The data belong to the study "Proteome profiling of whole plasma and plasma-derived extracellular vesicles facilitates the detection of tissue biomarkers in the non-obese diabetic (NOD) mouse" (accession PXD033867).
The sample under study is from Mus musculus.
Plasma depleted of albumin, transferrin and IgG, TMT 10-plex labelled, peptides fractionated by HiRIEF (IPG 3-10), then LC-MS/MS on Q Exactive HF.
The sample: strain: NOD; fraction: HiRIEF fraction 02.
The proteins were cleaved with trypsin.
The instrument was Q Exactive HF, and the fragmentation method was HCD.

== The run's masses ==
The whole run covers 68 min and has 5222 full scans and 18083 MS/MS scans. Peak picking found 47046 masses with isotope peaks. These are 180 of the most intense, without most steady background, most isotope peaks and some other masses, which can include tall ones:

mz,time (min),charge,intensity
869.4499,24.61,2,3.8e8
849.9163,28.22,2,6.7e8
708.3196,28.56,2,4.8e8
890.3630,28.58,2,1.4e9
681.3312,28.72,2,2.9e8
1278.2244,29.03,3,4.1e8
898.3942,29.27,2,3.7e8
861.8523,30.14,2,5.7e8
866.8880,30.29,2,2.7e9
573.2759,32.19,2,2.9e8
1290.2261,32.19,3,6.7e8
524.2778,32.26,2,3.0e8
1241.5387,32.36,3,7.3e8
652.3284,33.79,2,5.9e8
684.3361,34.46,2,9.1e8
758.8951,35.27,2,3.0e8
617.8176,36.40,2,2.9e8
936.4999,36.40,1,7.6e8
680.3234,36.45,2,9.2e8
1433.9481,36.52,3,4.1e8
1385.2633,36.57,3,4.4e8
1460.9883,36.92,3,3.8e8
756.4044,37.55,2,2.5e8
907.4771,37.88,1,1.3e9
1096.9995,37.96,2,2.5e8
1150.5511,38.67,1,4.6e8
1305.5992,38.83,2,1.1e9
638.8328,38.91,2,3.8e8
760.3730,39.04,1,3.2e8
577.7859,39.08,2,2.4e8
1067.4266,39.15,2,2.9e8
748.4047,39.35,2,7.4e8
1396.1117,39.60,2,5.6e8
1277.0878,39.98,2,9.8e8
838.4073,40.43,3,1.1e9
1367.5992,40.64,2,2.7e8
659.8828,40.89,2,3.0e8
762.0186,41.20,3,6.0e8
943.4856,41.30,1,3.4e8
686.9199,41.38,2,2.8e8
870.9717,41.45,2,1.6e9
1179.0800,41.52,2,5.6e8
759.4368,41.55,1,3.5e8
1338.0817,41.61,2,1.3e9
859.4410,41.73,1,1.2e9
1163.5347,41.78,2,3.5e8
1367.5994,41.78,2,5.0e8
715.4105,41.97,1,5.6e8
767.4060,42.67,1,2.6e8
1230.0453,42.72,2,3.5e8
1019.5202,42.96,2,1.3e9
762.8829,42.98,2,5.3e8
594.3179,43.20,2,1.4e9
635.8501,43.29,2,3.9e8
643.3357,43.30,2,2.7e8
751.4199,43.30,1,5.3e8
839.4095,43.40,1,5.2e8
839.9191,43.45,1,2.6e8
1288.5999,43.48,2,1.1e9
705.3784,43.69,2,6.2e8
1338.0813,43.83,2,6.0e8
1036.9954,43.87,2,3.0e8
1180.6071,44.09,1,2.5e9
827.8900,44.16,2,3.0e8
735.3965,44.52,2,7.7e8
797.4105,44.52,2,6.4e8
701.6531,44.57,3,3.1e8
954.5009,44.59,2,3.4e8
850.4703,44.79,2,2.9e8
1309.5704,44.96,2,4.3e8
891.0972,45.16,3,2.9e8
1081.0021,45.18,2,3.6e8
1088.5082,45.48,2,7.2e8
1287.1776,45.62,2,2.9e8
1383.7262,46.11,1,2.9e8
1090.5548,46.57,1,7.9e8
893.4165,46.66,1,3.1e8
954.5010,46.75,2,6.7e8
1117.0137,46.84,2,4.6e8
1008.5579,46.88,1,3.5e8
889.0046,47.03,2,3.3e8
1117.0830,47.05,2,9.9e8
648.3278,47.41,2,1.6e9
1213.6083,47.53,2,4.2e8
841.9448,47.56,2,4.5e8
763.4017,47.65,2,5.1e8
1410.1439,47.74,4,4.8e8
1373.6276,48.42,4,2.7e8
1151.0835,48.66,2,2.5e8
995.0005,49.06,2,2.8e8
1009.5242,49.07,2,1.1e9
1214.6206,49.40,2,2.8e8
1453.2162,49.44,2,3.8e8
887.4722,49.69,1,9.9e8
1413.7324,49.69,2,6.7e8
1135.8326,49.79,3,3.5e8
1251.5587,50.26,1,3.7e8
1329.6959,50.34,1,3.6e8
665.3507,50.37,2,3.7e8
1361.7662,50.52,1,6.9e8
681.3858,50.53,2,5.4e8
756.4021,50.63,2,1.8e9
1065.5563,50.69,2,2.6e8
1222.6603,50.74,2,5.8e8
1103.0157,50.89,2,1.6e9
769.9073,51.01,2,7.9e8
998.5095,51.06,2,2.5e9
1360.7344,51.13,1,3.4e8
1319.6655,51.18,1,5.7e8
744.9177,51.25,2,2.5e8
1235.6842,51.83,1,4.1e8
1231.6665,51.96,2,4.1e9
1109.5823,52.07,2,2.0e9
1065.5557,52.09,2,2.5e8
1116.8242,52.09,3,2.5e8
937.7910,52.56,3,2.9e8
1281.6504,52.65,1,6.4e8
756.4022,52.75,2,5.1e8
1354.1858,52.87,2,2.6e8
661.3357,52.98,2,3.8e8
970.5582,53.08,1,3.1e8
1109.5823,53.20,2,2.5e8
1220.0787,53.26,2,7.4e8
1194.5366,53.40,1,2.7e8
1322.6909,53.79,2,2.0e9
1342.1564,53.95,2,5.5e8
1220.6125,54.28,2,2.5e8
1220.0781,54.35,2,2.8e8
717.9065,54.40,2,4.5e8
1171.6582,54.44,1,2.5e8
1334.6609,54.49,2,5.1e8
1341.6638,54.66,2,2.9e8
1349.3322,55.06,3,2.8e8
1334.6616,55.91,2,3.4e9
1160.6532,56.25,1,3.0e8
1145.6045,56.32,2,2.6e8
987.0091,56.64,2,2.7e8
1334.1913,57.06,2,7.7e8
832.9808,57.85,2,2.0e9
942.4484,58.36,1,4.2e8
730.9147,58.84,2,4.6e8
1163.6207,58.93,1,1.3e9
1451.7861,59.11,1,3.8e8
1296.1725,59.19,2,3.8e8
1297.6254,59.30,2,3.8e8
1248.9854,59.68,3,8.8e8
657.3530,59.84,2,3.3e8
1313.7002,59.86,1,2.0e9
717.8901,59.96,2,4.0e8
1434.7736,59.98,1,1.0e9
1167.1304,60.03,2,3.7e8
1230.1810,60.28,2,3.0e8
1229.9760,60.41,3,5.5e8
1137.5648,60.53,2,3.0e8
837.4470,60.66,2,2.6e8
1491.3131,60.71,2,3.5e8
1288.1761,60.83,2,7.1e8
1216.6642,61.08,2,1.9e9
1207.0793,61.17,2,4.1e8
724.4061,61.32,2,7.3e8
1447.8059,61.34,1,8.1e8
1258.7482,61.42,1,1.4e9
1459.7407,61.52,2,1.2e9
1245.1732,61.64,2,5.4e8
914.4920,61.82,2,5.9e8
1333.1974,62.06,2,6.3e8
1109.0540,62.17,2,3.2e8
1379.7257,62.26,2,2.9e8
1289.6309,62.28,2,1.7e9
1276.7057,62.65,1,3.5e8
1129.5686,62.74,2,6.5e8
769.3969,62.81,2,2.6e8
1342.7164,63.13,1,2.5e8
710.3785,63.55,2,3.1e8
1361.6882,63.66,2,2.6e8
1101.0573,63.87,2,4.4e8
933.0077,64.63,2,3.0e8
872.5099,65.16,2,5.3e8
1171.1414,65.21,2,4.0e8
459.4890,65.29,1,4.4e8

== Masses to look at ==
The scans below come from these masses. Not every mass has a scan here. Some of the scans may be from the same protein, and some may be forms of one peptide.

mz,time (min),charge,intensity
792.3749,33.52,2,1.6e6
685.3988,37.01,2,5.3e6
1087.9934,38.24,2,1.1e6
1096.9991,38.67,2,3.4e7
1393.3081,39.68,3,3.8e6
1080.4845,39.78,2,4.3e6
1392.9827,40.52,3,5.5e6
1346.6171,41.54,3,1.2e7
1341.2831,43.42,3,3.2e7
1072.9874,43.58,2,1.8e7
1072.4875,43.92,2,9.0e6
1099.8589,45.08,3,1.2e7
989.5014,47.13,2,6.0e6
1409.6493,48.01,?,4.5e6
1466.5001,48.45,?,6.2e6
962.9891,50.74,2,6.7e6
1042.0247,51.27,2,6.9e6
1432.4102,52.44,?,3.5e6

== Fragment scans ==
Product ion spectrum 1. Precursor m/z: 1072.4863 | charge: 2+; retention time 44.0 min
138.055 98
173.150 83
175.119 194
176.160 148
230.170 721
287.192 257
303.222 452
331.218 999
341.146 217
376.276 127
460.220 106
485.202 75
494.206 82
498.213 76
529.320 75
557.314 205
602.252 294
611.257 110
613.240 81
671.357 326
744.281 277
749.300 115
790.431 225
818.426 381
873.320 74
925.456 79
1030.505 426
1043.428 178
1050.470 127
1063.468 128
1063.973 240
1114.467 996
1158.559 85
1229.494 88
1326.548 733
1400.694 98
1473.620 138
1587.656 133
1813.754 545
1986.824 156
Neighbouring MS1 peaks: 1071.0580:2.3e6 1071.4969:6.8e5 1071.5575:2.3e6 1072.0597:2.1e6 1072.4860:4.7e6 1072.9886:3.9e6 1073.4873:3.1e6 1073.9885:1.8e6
Ranking:
  [TMT6plex]-TPENFPDAGLEMN[Deamidated]YC[Carbamidomethyl]R [very strong, 98%]
From: Plasminogen (Plg, P20918)
Peak identities:
| m/z | ion |
|---|---|
| 175.119 | y1+ |
| 230.170 | cleaved tag |
| 303.222 | a1+ |
| 331.218 | b1+ |
| 341.146 | internal PEN |
| 498.213 | y3+ |
| 529.320 | a3+ |
| 557.314 | b3+ |
| 613.240 | y4+ |
| 671.357 | b4+ |
| 744.281 | y5+ |
| 790.431 | a5+ |
| 818.426 | b5+ |
| 873.320 | y6+ |
| 1030.505 | b7+ |
| 1043.428 | y8+ |
| 1063.973 | precursor-NH3++ |
| 1114.467 | y9+ |
| 1158.559 | b9+ |
| 1229.494 | y10+ |
| 1326.548 | y11+ |
| 1400.694 | b11+ |
| 1473.620 | y12+ |
| 1587.656 | y13+ |
| 1813.754 | y15+ |

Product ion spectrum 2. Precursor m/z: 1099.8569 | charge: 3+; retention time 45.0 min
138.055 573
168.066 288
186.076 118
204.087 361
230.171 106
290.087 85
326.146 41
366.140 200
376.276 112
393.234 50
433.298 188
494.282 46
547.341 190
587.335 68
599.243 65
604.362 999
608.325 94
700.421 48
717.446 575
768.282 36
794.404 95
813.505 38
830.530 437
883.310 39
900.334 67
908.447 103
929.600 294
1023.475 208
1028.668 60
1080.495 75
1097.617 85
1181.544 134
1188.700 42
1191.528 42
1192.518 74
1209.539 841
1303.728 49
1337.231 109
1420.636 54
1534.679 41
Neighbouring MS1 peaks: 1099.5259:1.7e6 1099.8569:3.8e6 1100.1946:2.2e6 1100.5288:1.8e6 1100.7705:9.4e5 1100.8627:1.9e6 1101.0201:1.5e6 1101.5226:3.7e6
Ranking:
  [TMT6plex]-YTNWNDGEPNNTGDGEDC[Carbamidomethyl]VVILGNGK[TMT6plex] picked at isotope +1 [very strong, 98%]
From: Mannose-binding protein C (Mbl2, P41317)
Peak identities:
| m/z | ion |
|---|---|
| 230.171 | cleaved tag |
| 326.146 | internal PNN |
| 376.276 | y1+ |
| 393.234 | b1+ |
| 433.298 | y2+ |
| 494.282 | b2+ |
| 547.341 | y3+ |
| 587.335 | y4-NH3+ |
| 599.243 | internal PNNTGD |
| 604.362 | y4+ |
| 608.325 | b3+ |
| 700.421 | y5-NH3+ |
| 717.446 | y5+ |
| 794.404 | b4+ |
| 813.505 | y6-NH3+ |
| 830.530 | y6+ |
| 908.447 | b5+ |
| 929.600 | y7+ |
| 1023.475 | b6+ |
| 1028.668 | y8+ |
| 1080.495 | b7+ |
| 1181.544 | a8+ |
| 1188.700 | y9+ |
| 1191.528 | b8-H2O+ |
| 1192.518 | b8-NH3+ |
| 1209.539 | b8+ |
| 1303.728 | y10+ |
| 1420.636 | b10+ |
| 1534.679 | b11+ |

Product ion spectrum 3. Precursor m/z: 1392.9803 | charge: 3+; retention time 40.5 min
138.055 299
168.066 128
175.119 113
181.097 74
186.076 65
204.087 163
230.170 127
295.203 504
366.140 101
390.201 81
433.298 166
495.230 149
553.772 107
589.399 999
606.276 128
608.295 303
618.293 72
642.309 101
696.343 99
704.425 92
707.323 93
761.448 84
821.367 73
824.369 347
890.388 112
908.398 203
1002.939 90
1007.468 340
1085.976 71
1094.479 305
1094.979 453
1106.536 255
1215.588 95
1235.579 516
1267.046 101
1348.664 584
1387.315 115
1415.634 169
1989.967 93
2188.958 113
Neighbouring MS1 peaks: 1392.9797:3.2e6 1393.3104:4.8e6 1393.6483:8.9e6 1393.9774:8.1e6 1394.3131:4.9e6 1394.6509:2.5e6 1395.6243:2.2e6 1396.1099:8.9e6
Ranking:
  [TMT6plex]-RC[Carbamidomethyl]SETGGSVVELPTVSQEPSGPSDSETDC[Carbamidomethyl]MYGNGK[TMT6plex] picked at isotope +1 [very weak, 35%]
  [TMT6plex]-RC[Carbamidomethyl]SETGGSVVELPTVSQEPSGPSDSETDC[Carbamidomethyl]MYGN[Deamidated]GK[TMT6plex] [very weak, 10%]
From: Plasminogen (Plg, P20918), if the peptide is right
Peak identities, assuming the first:
| m/z | ion |
|---|---|
| 230.170 | cleaved tag |
| 433.298 | y2+ |
| 696.343 | b11++ |

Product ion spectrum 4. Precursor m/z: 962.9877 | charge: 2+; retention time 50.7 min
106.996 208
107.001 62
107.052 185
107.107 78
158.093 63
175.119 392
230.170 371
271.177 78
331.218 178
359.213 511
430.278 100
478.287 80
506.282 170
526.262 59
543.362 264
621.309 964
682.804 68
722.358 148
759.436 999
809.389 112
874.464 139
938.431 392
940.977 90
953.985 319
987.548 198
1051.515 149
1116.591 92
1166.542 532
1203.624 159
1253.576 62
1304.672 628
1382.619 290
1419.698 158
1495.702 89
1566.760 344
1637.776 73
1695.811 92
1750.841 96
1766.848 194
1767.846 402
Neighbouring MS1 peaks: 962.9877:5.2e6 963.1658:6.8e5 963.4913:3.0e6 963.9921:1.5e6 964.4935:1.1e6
Ranking:
  [TMT6plex]-EFDTSEIDSEIAALR [very strong, 99%]
From: Mannose-binding protein C (Mbl2, P41317)
Peak identities:
| m/z | ion |
|---|---|
| 158.093 | y1-NH3+ |
| 175.119 | y1+ |
| 230.170 | cleaved tag |
| 271.177 | y2-NH3+ |
| 331.218 | a1+ |
| 359.213 | b1+ |
| 430.278 | y4+ |
| 478.287 | a2+ |
| 506.282 | b2+ |
| 543.362 | y5+ |
| 621.309 | b3+ |
| 722.358 | b4+ |
| 759.436 | y7+ |
| 809.389 | b5+ |
| 874.464 | y8+ |
| 938.431 | b6+ |
| 953.985 | precursor-H2O++ |
| 987.548 | y9+ |
| 1051.515 | b7+ |
| 1116.591 | y10+ |
| 1166.542 | b8+ |
| 1203.624 | y11+ |
| 1253.576 | b9+ |
| 1304.672 | y12+ |
| 1382.619 | b10+ |
| 1419.698 | y13+ |
| 1495.702 | b11+ |
| 1637.776 | b13+ |

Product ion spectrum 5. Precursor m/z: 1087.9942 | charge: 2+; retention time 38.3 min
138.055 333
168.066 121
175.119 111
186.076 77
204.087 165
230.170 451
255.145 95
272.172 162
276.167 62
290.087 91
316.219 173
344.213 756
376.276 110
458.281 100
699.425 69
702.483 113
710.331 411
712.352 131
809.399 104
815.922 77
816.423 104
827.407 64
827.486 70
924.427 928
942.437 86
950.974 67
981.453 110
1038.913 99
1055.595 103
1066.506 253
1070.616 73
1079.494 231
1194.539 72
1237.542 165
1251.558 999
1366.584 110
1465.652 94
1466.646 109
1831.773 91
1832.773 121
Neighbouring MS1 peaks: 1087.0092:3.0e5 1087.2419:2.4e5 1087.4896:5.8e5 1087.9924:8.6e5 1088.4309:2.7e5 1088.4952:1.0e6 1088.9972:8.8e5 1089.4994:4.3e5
Ranking:
  [TMT6plex]-NPDGDVN[Ammonia-loss]GPWC[Carbamidomethyl]YTTNPR [weak, 40%]
From: Plasminogen (Plg, P20918), if the peptide is right
Peak identities:
| m/z | ion |
|---|---|
| 175.119 | y1+ |
| 230.170 | cleaved tag |
| 255.145 | y2-NH3+ |
| 272.172 | y2+ |
| 316.219 | a1+ |
| 344.213 | b1+ |
| 710.331 | b5-H2O+ |
| 809.399 | b6-H2O+ |
| 827.407 | b6+ |
| 924.427 | b7+ |
| 981.453 | b8+ |
| 1194.539 | y9+ |
| 1251.558 | y10+ |
| 1831.773 | y16+ |
| 1832.773 | y16+ M+1 |

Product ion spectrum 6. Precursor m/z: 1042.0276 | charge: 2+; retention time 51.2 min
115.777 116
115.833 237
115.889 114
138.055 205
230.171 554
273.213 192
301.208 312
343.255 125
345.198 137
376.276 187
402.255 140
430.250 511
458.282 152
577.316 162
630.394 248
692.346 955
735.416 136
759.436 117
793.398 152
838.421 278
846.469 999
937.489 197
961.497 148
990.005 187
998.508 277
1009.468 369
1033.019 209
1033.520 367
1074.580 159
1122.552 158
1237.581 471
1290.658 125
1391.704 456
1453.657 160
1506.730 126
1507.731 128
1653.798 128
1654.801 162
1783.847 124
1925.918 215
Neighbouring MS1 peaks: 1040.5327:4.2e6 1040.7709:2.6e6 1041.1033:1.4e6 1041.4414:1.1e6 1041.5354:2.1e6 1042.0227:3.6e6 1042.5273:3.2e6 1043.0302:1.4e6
Ranking:
  [TMT6plex]-AEFDTSEIDSEIAALRS [very strong, 99%]
From: Mannose-binding protein C (Mbl2, P41317)
Peak identities:
| m/z | ion |
|---|---|
| 230.171 | cleaved tag |
| 273.213 | a1+ |
| 301.208 | b1+ |
| 402.255 | a2+ |
| 430.250 | b2+ |
| 577.316 | b3+ |
| 630.394 | y6+ |
| 692.346 | b4+ |
| 759.436 | y7+ |
| 793.398 | b5+ |
| 846.469 | y8+ |
| 961.497 | y9+ |
| 1009.468 | b7+ |
| 1033.019 | precursor-H2O++ |
| 1033.520 | precursor-NH3++ |
| 1074.580 | y10+ |
| 1122.552 | b8+ |
| 1237.581 | b9+ |
| 1290.658 | y12+ |
| 1391.704 | y13+ |
| 1453.657 | b11+ |
| 1506.730 | y14+ |
| 1507.731 | y14+ M+1 |
| 1653.798 | y15+ |
| 1654.801 | y15+ M+1 |

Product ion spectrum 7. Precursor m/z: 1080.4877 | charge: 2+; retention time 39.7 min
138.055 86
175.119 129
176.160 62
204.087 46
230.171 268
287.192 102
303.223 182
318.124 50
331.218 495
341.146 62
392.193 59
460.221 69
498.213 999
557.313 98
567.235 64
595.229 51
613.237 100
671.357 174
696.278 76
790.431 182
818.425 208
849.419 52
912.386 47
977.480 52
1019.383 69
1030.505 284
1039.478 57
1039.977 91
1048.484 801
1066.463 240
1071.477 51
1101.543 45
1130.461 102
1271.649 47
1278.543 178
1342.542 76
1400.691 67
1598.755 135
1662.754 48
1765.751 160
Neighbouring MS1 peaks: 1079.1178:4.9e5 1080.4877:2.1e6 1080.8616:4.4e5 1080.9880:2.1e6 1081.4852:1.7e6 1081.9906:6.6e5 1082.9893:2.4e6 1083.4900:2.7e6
Compared with scan 1, the neutral mass is about 16.00 Da heavier. Recurring here: scan 1's b3+, b4+, b5+, b7+, b11+, y1+, y3+ and y4+. Shifted by that mass: scan 1's y9+ to 1130.461, y11+ to 1342.542.
Ranking:
  [TMT6plex]-TPENFPDAGLEM[Oxidation]N[Deamidated]YC[Carbamidomethyl]R [very strong, 99%]
From: Plasminogen (Plg, P20918)
Peak identities:
| m/z | ion |
|---|---|
| 175.119 | y1+ |
| 230.171 | cleaved tag |
| 303.223 | a1+ |
| 318.124 | y2-NH3+ |
| 331.218 | b1+ |
| 341.146 | internal PEN |
| 498.213 | y3+ |
| 557.313 | b3+ |
| 595.229 | y4-H2O+ |
| 613.237 | y4+ |
| 671.357 | b4+ |
| 696.278 | y5-CH4SO+ |
| 790.431 | a5+ |
| 818.425 | b5+ |
| 1030.505 | b7+ |
| 1048.484 | precursor-CH4SO++ |
| 1066.463 | y9-CH4SO+ |
| 1071.477 | precursor-H2O++ |
| 1101.543 | b8+ |
| 1130.461 | y9+ |
| 1271.649 | b10+ |
| 1278.543 | y11-CH4SO+ |
| 1342.542 | y11+ |
| 1400.691 | b11+ |
| 1598.755 | b13-CH4SO+ |
| 1662.754 | b13+ |
| 1765.751 | y15-CH4SO+ |

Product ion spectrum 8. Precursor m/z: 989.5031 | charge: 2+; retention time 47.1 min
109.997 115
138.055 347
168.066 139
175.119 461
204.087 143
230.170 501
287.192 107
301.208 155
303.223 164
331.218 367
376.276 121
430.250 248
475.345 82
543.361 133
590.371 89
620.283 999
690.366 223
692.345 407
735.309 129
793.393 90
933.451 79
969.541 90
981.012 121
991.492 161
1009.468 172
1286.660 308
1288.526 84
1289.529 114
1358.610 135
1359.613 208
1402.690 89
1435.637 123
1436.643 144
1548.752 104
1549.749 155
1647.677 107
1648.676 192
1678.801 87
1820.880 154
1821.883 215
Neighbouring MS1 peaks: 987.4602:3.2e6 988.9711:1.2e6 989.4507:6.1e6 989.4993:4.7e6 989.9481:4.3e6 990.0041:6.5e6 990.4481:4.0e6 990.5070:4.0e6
Compared with scan 4, the neutral mass is about 53.03 Da heavier. Shared peaks include scan 4's y1+ and y5+. Moved by the same mass: scan 4's b10+ to 1435.637 (b11+ here).
Ranking:
  [TMT6plex]-AEFDTSEID[Dehydrated]SEIAALR [weak, 60%]
  [TMT6plex]-AEFDTSEIDSE[Dehydrated]IAALR [very weak, 20%]
  [TMT6plex]-AEFDTSEIDS[Dehydrated]EIAALR [very weak, 5%]
From: Mannose-binding protein C (Mbl2, P41317)
Peak identities, assuming the first:
| m/z | ion |
|---|---|
| 175.119 | y1+ |
| 230.170 | cleaved tag |
| 301.208 | b1+ |
| 430.250 | b2+ |
| 543.361 | y5+ |
| 692.345 | b4+ |
| 793.393 | b5+ |
| 969.541 | y9+ |
| 1009.468 | b7+ |
| 1286.660 | y12+ |
| 1435.637 | b11+ |
| 1436.643 | b11+ M+1 |

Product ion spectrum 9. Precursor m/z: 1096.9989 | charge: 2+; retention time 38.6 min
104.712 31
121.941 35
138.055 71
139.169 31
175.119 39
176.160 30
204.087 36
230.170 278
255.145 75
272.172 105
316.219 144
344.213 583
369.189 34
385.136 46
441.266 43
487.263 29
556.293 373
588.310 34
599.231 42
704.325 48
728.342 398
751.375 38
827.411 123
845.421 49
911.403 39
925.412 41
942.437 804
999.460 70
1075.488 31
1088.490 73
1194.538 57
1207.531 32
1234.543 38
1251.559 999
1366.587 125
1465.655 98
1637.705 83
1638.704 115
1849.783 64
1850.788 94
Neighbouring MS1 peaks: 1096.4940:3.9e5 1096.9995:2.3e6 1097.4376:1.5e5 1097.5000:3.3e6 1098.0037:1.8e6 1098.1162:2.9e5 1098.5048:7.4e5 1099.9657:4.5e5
Ranking:
  [TMT6plex]-NPDGDVN[Deamidated]GPWC[Carbamidomethyl]YTTNPR [very strong, 99%]
From: Plasminogen (Plg, P20918)
Peak identities:
| m/z | ion |
|---|---|
| 175.119 | y1+ |
| 230.170 | cleaved tag |
| 255.145 | y2-NH3+ |
| 272.172 | y2+ |
| 316.219 | a1+ |
| 344.213 | b1+ |
| 369.189 | y3-NH3+ |
| 385.136 | internal PDGD |
| 441.266 | b2+ |
| 487.263 | y4+ |
| 556.293 | b3+ |
| 588.310 | y5+ |
| 599.231 | internal PDGDVN[Deamidated] |
| 728.342 | b5+ |
| 751.375 | y6+ |
| 827.411 | b6+ |
| 911.403 | y7+ |
| 942.437 | b7+ |
| 999.460 | b8+ |
| 1088.490 | precursor-NH3++ |
| 1194.538 | y9+ |
| 1234.543 | y10-NH3+ |
| 1251.559 | y10+ |
| 1366.587 | y11+ |
| 1465.655 | y12+ |
| 1637.705 | y14+ |
| 1638.704 | y14+ M+1 |
| 1849.783 | y16+ |
| 1850.788 | y16+ M+1 |

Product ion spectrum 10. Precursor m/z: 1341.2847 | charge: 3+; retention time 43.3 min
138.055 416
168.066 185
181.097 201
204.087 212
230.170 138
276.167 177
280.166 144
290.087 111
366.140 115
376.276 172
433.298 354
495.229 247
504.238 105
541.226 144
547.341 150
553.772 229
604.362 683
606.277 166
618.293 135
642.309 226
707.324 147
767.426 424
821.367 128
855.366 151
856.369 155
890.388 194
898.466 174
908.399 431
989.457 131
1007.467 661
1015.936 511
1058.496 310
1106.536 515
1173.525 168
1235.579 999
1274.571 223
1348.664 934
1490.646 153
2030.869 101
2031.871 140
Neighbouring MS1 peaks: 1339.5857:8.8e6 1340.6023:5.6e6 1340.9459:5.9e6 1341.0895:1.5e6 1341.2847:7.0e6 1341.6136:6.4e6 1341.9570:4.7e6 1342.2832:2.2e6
Ranking:
  [TMT6plex]-C[Carbamidomethyl]SETGGSVVELPTVSQEPSGPSDSETDC[Carbamidomethyl]MYGNGK[TMT6plex] picked at isotope +2 [very strong, 98%]
From: Plasminogen (Plg, P20918)
Peak identities:
| m/z | ion |
|---|---|
| 230.170 | cleaved tag |
| 376.276 | y1+ |
| 433.298 | y2+ |
| 541.226 | internal PSGPSD |
| 547.341 | y3+ |
| 604.362 | y4+ |
| 606.277 | b3+ |
| 642.309 | internal PTVSQE |
| 707.324 | b4+ |
| 767.426 | y5+ |
| 821.367 | b6+ |
| 890.388 | b7-H2O+ |
| 898.466 | y6+ |
| 908.399 | b7+ |
| 989.457 | b8-H2O+ |
| 1007.467 | b8+ |
| 1015.936 | y17++ |
| 1058.496 | y7+ |
| 1106.536 | b9+ |
| 1173.525 | y8+ |
| 1235.579 | b10+ |
| 1274.571 | y9+ |
| 1348.664 | b11+ |
| 1490.646 | y11+ |
| 2030.869 | y17+ |
| 2031.871 | y17+ M+1 |

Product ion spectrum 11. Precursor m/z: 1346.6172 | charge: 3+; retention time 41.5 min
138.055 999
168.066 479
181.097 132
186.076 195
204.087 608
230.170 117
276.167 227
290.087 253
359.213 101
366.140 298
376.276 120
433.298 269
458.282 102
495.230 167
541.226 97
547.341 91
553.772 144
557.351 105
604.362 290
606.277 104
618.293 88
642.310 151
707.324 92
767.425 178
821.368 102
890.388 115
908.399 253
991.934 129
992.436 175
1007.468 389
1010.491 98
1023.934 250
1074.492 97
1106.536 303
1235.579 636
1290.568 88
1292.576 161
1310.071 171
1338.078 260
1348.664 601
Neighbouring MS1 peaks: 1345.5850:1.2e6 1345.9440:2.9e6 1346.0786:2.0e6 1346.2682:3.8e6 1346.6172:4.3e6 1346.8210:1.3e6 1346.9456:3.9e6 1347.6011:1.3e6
Ranking:
  [TMT6plex]-C[Carbamidomethyl]SETGGSVVELPTVSQEPSGPSDSETDC[Carbamidomethyl]M[Oxidation]YGNGK[TMT6plex] picked at isotope +2 [strong, 90%]
From: Plasminogen (Plg, P20918)
Peak identities:
| m/z | ion |
|---|---|
| 230.170 | cleaved tag |
| 376.276 | y1+ |
| 433.298 | y2+ |
| 541.226 | internal PSGPSD |
| 547.341 | y3+ |
| 604.362 | y4+ |
| 606.277 | b3+ |
| 642.310 | internal PTVSQE |
| 707.324 | b4+ |
| 767.425 | y5+ |
| 821.368 | b6+ |
| 890.388 | b7-H2O+ |
| 908.399 | b7+ |
| 991.934 | y17-CH4SO++ |
| 992.436 | y17-CH4SO++ M+1 |
| 1007.468 | b8+ |
| 1010.491 | y7-CH4SO+ |
| 1023.934 | y17++ |
| 1074.492 | y7+ |
| 1106.536 | b9+ |
| 1235.579 | b10+ |
| 1290.568 | y9+ |
| 1348.664 | b11+ |

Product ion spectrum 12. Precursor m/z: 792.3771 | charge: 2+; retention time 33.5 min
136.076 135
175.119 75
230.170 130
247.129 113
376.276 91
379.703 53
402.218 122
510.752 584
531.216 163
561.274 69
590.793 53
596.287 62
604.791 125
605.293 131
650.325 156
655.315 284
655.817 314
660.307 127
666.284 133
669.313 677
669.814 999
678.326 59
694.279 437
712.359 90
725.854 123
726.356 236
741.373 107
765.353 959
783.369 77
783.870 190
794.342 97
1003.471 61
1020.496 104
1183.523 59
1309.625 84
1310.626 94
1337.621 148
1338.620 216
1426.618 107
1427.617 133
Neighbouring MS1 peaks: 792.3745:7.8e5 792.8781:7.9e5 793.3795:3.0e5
Ranking:
  [TMT6plex]-GDRAEFDTSEID [very strong, 99%]
From: Mannose-binding protein C (Mbl2, P41317)
Peak identities:
| m/z | ion |
|---|---|
| 230.170 | cleaved tag |
| 247.129 | y2+ |
| 402.218 | b2+ |
| 510.752 | b7++ |
| 561.274 | b8++ |
| 604.791 | b9++ |
| 605.293 | b9++ M+1 |
| 660.307 | b10-H2O++ |
| 669.313 | b10++ |
| 669.814 | b10++ M+1 |
| 725.854 | b11++ |
| 741.373 | b5-NH3+ |
| 783.369 | precursor-H2O++ |
| 1003.471 | b7-NH3+ |
| 1020.496 | b7+ |
| 1309.625 | a10+ |
| 1310.626 | a10+ M+1 |
| 1337.621 | b10+ |
| 1338.620 | b10+ M+1 |

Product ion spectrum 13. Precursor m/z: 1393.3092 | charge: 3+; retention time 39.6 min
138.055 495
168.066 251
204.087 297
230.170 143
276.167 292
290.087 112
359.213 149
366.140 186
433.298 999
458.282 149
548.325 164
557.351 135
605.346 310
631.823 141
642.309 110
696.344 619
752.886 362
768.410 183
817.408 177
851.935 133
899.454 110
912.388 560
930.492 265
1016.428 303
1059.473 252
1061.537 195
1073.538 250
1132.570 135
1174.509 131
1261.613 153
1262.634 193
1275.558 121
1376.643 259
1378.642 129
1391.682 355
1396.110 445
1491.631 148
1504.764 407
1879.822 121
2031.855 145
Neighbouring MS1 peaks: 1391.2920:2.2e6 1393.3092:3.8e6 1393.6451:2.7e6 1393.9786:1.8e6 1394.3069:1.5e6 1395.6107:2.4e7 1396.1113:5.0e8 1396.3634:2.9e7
Ranking:
  [TMT6plex]-RC[Carbamidomethyl]SETGGSVVELPTVSQEPSGPSDSETDC[Carbamidomethyl]MYGN[Deamidated]GK[TMT6plex] picked at isotope +1 [strong, 90%]
From: Plasminogen (Plg, P20918)
Peak identities:
| m/z | ion |
|---|---|
| 230.170 | cleaved tag |
| 433.298 | y2+ |
| 548.325 | y3+ |
| 605.346 | y4+ |
| 631.823 | b10++ |
| 642.309 | internal PTVSQE |
| 696.344 | b11++ |
| 752.886 | b12++ |
| 768.410 | y5+ |
| 851.935 | b14++ |
| 899.454 | y6+ |
| 1016.428 | y17++ |
| 1059.473 | y7+ |
| 1073.538 | b18++ |
| 1174.509 | y8+ |
| 1262.634 | b10+ |
| 1275.558 | y9+ |
| 1378.642 | b25-NH3++ |
| 1391.682 | b11+ |
| 1491.631 | y11+ |
| 1504.764 | b12+ |
| 2031.855 | y17+ |

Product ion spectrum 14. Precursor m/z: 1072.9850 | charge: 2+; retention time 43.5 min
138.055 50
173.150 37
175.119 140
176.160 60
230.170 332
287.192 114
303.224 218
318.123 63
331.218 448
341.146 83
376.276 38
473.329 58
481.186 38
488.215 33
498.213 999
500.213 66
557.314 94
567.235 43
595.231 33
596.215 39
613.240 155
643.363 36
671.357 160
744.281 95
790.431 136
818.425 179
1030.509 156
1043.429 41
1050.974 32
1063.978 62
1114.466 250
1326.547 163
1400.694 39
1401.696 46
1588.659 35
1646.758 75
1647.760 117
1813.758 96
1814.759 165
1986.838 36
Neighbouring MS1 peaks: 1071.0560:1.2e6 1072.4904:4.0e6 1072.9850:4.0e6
Ranking:
  [TMT6plex]-TPENFPDAGLEMN[Deamidated]YC[Carbamidomethyl]R picked at isotope +1 [strong, 90%]
From: Plasminogen (Plg, P20918)
Peak identities:
| m/z | ion |
|---|---|
| 175.119 | y1+ |
| 230.170 | cleaved tag |
| 303.224 | a1+ |
| 318.123 | y2-NH3+ |
| 331.218 | b1+ |
| 341.146 | internal PEN |
| 481.186 | y3-NH3+ |
| 488.215 | internal PENF |
| 498.213 | y3+ |
| 557.314 | b3+ |
| 595.231 | y4-H2O+ |
| 596.215 | y4-NH3+ |
| 613.240 | y4+ |
| 643.363 | a4+ |
| 671.357 | b4+ |
| 744.281 | y5+ |
| 790.431 | a5+ |
| 818.425 | b5+ |
| 1030.509 | b7+ |
| 1043.429 | y8+ |
| 1063.978 | precursor-NH3++ |
| 1114.466 | y9+ |
| 1326.547 | y11+ |
| 1400.694 | b11+ |
| 1401.696 | b11+ M+1 |
| 1646.758 | b13+ |
| 1647.760 | b13+ M+1 |
| 1813.758 | y15+ |
| 1814.759 | y15+ M+1 |

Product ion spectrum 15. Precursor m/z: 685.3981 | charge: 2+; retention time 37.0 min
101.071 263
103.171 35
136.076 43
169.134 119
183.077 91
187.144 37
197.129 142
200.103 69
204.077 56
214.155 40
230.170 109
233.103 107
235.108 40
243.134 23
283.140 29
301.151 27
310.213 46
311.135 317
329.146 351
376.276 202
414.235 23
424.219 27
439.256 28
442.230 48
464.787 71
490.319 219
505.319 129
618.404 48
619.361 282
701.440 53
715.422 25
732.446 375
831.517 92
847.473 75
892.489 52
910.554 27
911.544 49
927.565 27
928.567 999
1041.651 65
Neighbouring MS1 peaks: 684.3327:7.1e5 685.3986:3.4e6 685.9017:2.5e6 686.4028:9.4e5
Ranking:
  EAQLPVIENK[TMT6plex] [very strong, 99%]
From: Plasminogen (Plg, P20918)
Peak identities:
| m/z | ion |
|---|---|
| 101.071 | imm. Q |
| 169.134 | internal PV-CO |
| 183.077 | b2-H2O+ |
| 197.129 | internal PV |
| 200.103 | internal AQ |
| 230.170 | cleaved tag |
| 243.134 | internal IE |
| 301.151 | a3+ |
| 310.213 | internal LPV |
| 311.135 | b3-H2O+ |
| 329.146 | b3+ |
| 376.276 | y1+ |
| 414.235 | a4+ |
| 424.219 | b4-H2O+ |
| 439.256 | internal PVIE |
| 442.230 | b4+ |
| 464.787 | y6++ |
| 490.319 | y2+ |
| 619.361 | y3+ |
| 715.422 | y4-NH3+ |
| 732.446 | y4+ |
| 831.517 | y5+ |
| 910.554 | y6-H2O+ |
| 911.544 | y6-NH3+ |
| 928.567 | y6+ |
| 1041.651 | y7+ |

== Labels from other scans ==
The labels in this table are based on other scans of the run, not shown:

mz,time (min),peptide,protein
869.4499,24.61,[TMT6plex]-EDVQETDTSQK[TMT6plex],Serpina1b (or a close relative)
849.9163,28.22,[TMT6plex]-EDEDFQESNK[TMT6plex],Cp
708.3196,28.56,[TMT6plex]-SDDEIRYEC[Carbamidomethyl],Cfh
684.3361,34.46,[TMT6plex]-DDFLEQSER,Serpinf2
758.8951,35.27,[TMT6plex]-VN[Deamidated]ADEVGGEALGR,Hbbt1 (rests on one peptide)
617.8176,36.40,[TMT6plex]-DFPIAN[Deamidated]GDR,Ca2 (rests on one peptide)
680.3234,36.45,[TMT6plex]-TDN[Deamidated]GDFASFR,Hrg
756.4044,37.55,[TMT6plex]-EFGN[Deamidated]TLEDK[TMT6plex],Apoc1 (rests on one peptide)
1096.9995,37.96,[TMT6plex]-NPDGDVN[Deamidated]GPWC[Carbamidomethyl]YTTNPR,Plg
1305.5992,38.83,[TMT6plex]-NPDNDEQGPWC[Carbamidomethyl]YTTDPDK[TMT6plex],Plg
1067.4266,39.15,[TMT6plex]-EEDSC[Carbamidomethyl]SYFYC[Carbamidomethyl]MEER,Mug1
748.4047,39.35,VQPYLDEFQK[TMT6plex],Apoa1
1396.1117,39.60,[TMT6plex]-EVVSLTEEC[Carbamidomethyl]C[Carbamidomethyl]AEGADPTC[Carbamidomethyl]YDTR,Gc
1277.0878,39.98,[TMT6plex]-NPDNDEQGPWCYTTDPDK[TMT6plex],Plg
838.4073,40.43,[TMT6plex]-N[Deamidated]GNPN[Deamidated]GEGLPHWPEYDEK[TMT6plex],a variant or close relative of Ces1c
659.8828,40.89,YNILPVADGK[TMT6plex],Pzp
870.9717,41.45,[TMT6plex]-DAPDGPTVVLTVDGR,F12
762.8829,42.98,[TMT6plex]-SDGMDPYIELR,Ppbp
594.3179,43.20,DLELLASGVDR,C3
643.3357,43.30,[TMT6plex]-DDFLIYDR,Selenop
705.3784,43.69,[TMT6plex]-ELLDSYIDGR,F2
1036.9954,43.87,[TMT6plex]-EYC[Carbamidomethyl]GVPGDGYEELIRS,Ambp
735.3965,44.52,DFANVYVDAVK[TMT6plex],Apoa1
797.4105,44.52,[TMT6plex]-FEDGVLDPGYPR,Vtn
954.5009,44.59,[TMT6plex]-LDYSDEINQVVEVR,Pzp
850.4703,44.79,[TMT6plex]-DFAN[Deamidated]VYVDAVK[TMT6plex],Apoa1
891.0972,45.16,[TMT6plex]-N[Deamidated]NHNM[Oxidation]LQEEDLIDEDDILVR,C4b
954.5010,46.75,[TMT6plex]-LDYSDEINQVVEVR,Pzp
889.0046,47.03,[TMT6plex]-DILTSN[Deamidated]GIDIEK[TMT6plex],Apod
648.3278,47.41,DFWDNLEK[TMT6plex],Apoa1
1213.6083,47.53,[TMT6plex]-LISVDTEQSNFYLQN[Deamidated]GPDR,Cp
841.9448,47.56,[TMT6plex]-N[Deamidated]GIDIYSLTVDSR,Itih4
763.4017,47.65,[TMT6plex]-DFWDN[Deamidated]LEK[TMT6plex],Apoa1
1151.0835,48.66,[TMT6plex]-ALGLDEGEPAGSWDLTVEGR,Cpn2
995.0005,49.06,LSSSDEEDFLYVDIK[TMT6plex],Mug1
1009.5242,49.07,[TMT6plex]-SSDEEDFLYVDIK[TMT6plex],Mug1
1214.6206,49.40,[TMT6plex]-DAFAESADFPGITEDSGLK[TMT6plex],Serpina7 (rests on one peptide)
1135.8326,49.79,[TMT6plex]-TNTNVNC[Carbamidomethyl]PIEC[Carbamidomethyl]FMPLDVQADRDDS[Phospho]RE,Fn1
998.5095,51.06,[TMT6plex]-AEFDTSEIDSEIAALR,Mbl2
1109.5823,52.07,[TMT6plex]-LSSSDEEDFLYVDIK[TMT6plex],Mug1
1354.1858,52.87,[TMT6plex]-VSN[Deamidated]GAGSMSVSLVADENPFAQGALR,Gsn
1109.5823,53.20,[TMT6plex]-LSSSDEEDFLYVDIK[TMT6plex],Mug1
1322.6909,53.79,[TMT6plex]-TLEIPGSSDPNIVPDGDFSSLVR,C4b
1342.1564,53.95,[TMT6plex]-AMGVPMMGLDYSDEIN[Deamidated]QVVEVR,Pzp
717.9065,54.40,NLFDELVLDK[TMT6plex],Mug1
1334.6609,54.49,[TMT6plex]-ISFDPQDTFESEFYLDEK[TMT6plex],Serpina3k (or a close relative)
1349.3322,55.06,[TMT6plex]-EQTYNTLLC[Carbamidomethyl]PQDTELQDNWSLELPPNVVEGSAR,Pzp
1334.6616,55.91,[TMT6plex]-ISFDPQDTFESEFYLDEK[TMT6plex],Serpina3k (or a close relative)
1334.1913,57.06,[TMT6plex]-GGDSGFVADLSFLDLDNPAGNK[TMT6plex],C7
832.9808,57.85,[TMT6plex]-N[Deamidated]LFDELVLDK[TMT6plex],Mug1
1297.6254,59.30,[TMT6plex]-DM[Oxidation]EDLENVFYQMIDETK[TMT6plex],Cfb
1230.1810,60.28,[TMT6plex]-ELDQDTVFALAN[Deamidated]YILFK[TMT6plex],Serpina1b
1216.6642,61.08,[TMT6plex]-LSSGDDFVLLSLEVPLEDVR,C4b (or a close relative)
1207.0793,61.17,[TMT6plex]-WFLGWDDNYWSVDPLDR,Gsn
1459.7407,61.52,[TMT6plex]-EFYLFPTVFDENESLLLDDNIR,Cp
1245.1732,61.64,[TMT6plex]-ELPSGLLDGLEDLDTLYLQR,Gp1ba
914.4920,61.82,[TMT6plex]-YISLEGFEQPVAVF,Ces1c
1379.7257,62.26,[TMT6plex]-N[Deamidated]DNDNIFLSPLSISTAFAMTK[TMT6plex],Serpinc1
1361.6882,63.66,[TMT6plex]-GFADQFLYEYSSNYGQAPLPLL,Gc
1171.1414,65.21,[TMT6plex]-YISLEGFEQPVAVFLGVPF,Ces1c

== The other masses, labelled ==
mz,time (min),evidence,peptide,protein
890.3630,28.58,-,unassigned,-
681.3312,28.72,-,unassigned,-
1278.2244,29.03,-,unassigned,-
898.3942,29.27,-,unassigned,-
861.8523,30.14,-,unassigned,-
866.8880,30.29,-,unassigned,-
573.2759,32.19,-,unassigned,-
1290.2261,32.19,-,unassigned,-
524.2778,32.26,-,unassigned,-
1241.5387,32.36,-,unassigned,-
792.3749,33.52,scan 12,[TMT6plex]-GDRAEFDTSEID,Mbl2
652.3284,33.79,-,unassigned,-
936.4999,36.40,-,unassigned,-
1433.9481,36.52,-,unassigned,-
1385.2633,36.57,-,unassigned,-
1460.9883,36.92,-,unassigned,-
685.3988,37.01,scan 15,EAQLPVIENK[TMT6plex],Plg
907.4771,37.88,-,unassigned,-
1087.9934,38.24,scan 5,[TMT6plex]-NPDGDVN[Ammonia-loss]GPWC[Carbamidomethyl]YTTNPR (only a guess),"Plg, if the peptide is right"
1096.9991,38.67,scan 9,[TMT6plex]-NPDGDVN[Deamidated]GPWC[Carbamidomethyl]YTTNPR,Plg
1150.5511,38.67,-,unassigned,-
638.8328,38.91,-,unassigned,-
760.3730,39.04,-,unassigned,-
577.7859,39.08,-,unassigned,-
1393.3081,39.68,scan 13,[TMT6plex]-RC[Carbamidomethyl]SETGGSVVELPTVSQEPSGPSDSETDC[Carbamidomethyl]MYGN[Deamidated]GK[TMT6plex] picked at isotope +1,Plg
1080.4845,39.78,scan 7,[TMT6plex]-TPENFPDAGLEM[Oxidation]N[Deamidated]YC[Carbamidomethyl]R,Plg
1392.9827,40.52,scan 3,[TMT6plex]-RC[Carbamidomethyl]SETGGSVVELPTVSQEPSGPSDSETDC[Carbamidomethyl]MYGNGK[TMT6plex] picked at isotope +1 (only a guess),"Plg, if the peptide is right"
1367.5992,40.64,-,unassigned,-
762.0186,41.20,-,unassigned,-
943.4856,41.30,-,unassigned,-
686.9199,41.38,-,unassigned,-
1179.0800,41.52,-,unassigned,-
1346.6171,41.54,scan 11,[TMT6plex]-C[Carbamidomethyl]SETGGSVVELPTVSQEPSGPSDSETDC[Carbamidomethyl]M[Oxidation]YGNGK[TMT6plex] picked at isotope +2,Plg
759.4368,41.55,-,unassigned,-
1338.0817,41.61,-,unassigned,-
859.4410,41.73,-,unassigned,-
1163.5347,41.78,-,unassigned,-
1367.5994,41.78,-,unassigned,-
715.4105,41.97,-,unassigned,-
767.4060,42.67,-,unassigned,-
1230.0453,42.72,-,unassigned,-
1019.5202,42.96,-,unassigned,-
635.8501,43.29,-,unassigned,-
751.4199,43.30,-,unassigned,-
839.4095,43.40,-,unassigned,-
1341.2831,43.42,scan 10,[TMT6plex]-C[Carbamidomethyl]SETGGSVVELPTVSQEPSGPSDSETDC[Carbamidomethyl]MYGNGK[TMT6plex] picked at isotope +2,Plg
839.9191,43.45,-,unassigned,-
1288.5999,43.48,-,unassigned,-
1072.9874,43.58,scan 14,[TMT6plex]-TPENFPDAGLEMN[Deamidated]YC[Carbamidomethyl]R picked at isotope +1,Plg
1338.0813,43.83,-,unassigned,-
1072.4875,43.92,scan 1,[TMT6plex]-TPENFPDAGLEMN[Deamidated]YC[Carbamidomethyl]R,Plg
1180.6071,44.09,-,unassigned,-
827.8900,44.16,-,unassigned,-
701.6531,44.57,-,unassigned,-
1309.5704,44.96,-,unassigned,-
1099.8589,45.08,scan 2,[TMT6plex]-YTNWNDGEPNNTGDGEDC[Carbamidomethyl]VVILGNGK[TMT6plex] picked at isotope +1,Mbl2
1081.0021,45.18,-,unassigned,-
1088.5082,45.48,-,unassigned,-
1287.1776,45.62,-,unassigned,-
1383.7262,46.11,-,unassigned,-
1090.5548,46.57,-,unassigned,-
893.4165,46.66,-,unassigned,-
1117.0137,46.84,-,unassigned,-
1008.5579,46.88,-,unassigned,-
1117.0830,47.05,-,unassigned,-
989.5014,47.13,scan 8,[TMT6plex]-AEFDTSEID[Dehydrated]SEIAALR (site uncertain),Mbl2
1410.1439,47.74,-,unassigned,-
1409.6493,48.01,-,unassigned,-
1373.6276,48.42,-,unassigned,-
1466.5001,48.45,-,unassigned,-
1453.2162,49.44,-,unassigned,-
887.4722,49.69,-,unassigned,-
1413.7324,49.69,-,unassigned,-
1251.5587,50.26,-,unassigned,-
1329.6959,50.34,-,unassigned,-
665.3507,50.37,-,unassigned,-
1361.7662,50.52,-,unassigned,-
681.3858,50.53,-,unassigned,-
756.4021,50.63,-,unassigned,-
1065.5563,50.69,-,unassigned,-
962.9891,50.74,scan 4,[TMT6plex]-EFDTSEIDSEIAALR,Mbl2
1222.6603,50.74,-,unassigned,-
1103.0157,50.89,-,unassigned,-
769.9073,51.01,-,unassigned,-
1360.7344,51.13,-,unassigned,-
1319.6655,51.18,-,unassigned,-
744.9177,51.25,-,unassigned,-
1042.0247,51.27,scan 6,[TMT6plex]-AEFDTSEIDSEIAALRS,Mbl2
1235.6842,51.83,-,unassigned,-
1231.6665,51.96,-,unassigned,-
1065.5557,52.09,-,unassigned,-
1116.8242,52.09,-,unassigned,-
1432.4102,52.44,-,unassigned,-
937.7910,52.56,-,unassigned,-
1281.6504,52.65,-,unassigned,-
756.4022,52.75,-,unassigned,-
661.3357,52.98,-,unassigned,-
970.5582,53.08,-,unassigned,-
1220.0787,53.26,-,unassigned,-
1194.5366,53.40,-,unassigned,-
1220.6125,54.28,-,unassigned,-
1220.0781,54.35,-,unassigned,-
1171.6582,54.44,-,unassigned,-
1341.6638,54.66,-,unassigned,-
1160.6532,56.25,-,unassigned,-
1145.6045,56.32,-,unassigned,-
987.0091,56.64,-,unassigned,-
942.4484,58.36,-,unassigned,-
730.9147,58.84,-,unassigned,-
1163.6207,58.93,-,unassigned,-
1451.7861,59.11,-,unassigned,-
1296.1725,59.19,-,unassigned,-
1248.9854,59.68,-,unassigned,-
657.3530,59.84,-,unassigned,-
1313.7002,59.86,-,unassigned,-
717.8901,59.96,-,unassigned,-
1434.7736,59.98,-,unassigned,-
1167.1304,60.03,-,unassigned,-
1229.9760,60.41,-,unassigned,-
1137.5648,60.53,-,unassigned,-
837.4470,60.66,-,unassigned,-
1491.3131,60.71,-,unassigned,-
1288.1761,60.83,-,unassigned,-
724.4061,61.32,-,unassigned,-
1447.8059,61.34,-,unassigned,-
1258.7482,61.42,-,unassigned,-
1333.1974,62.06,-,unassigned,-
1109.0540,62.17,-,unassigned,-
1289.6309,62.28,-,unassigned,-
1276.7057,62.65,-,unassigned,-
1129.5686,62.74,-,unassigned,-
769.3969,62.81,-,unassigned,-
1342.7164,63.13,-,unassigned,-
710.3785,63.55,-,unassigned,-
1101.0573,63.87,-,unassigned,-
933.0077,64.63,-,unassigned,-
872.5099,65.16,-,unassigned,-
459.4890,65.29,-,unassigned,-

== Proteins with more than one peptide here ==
- Scans 1, 7, 9, 10, 11, 13, 14 and 15: 5 peptides of Plasminogen (Plg, P20918). These scans cover residues 412-427, 453-487, 533-549 and 720-729 of its 812 residues. Scans 3 and 5 may belong here too.
- Scans 2, 4, 6, 8 and 12: 5 peptides of Mannose-binding protein C (Mbl2, P41317). These scans cover residues 94-113 and 201-226 of its 244 residues.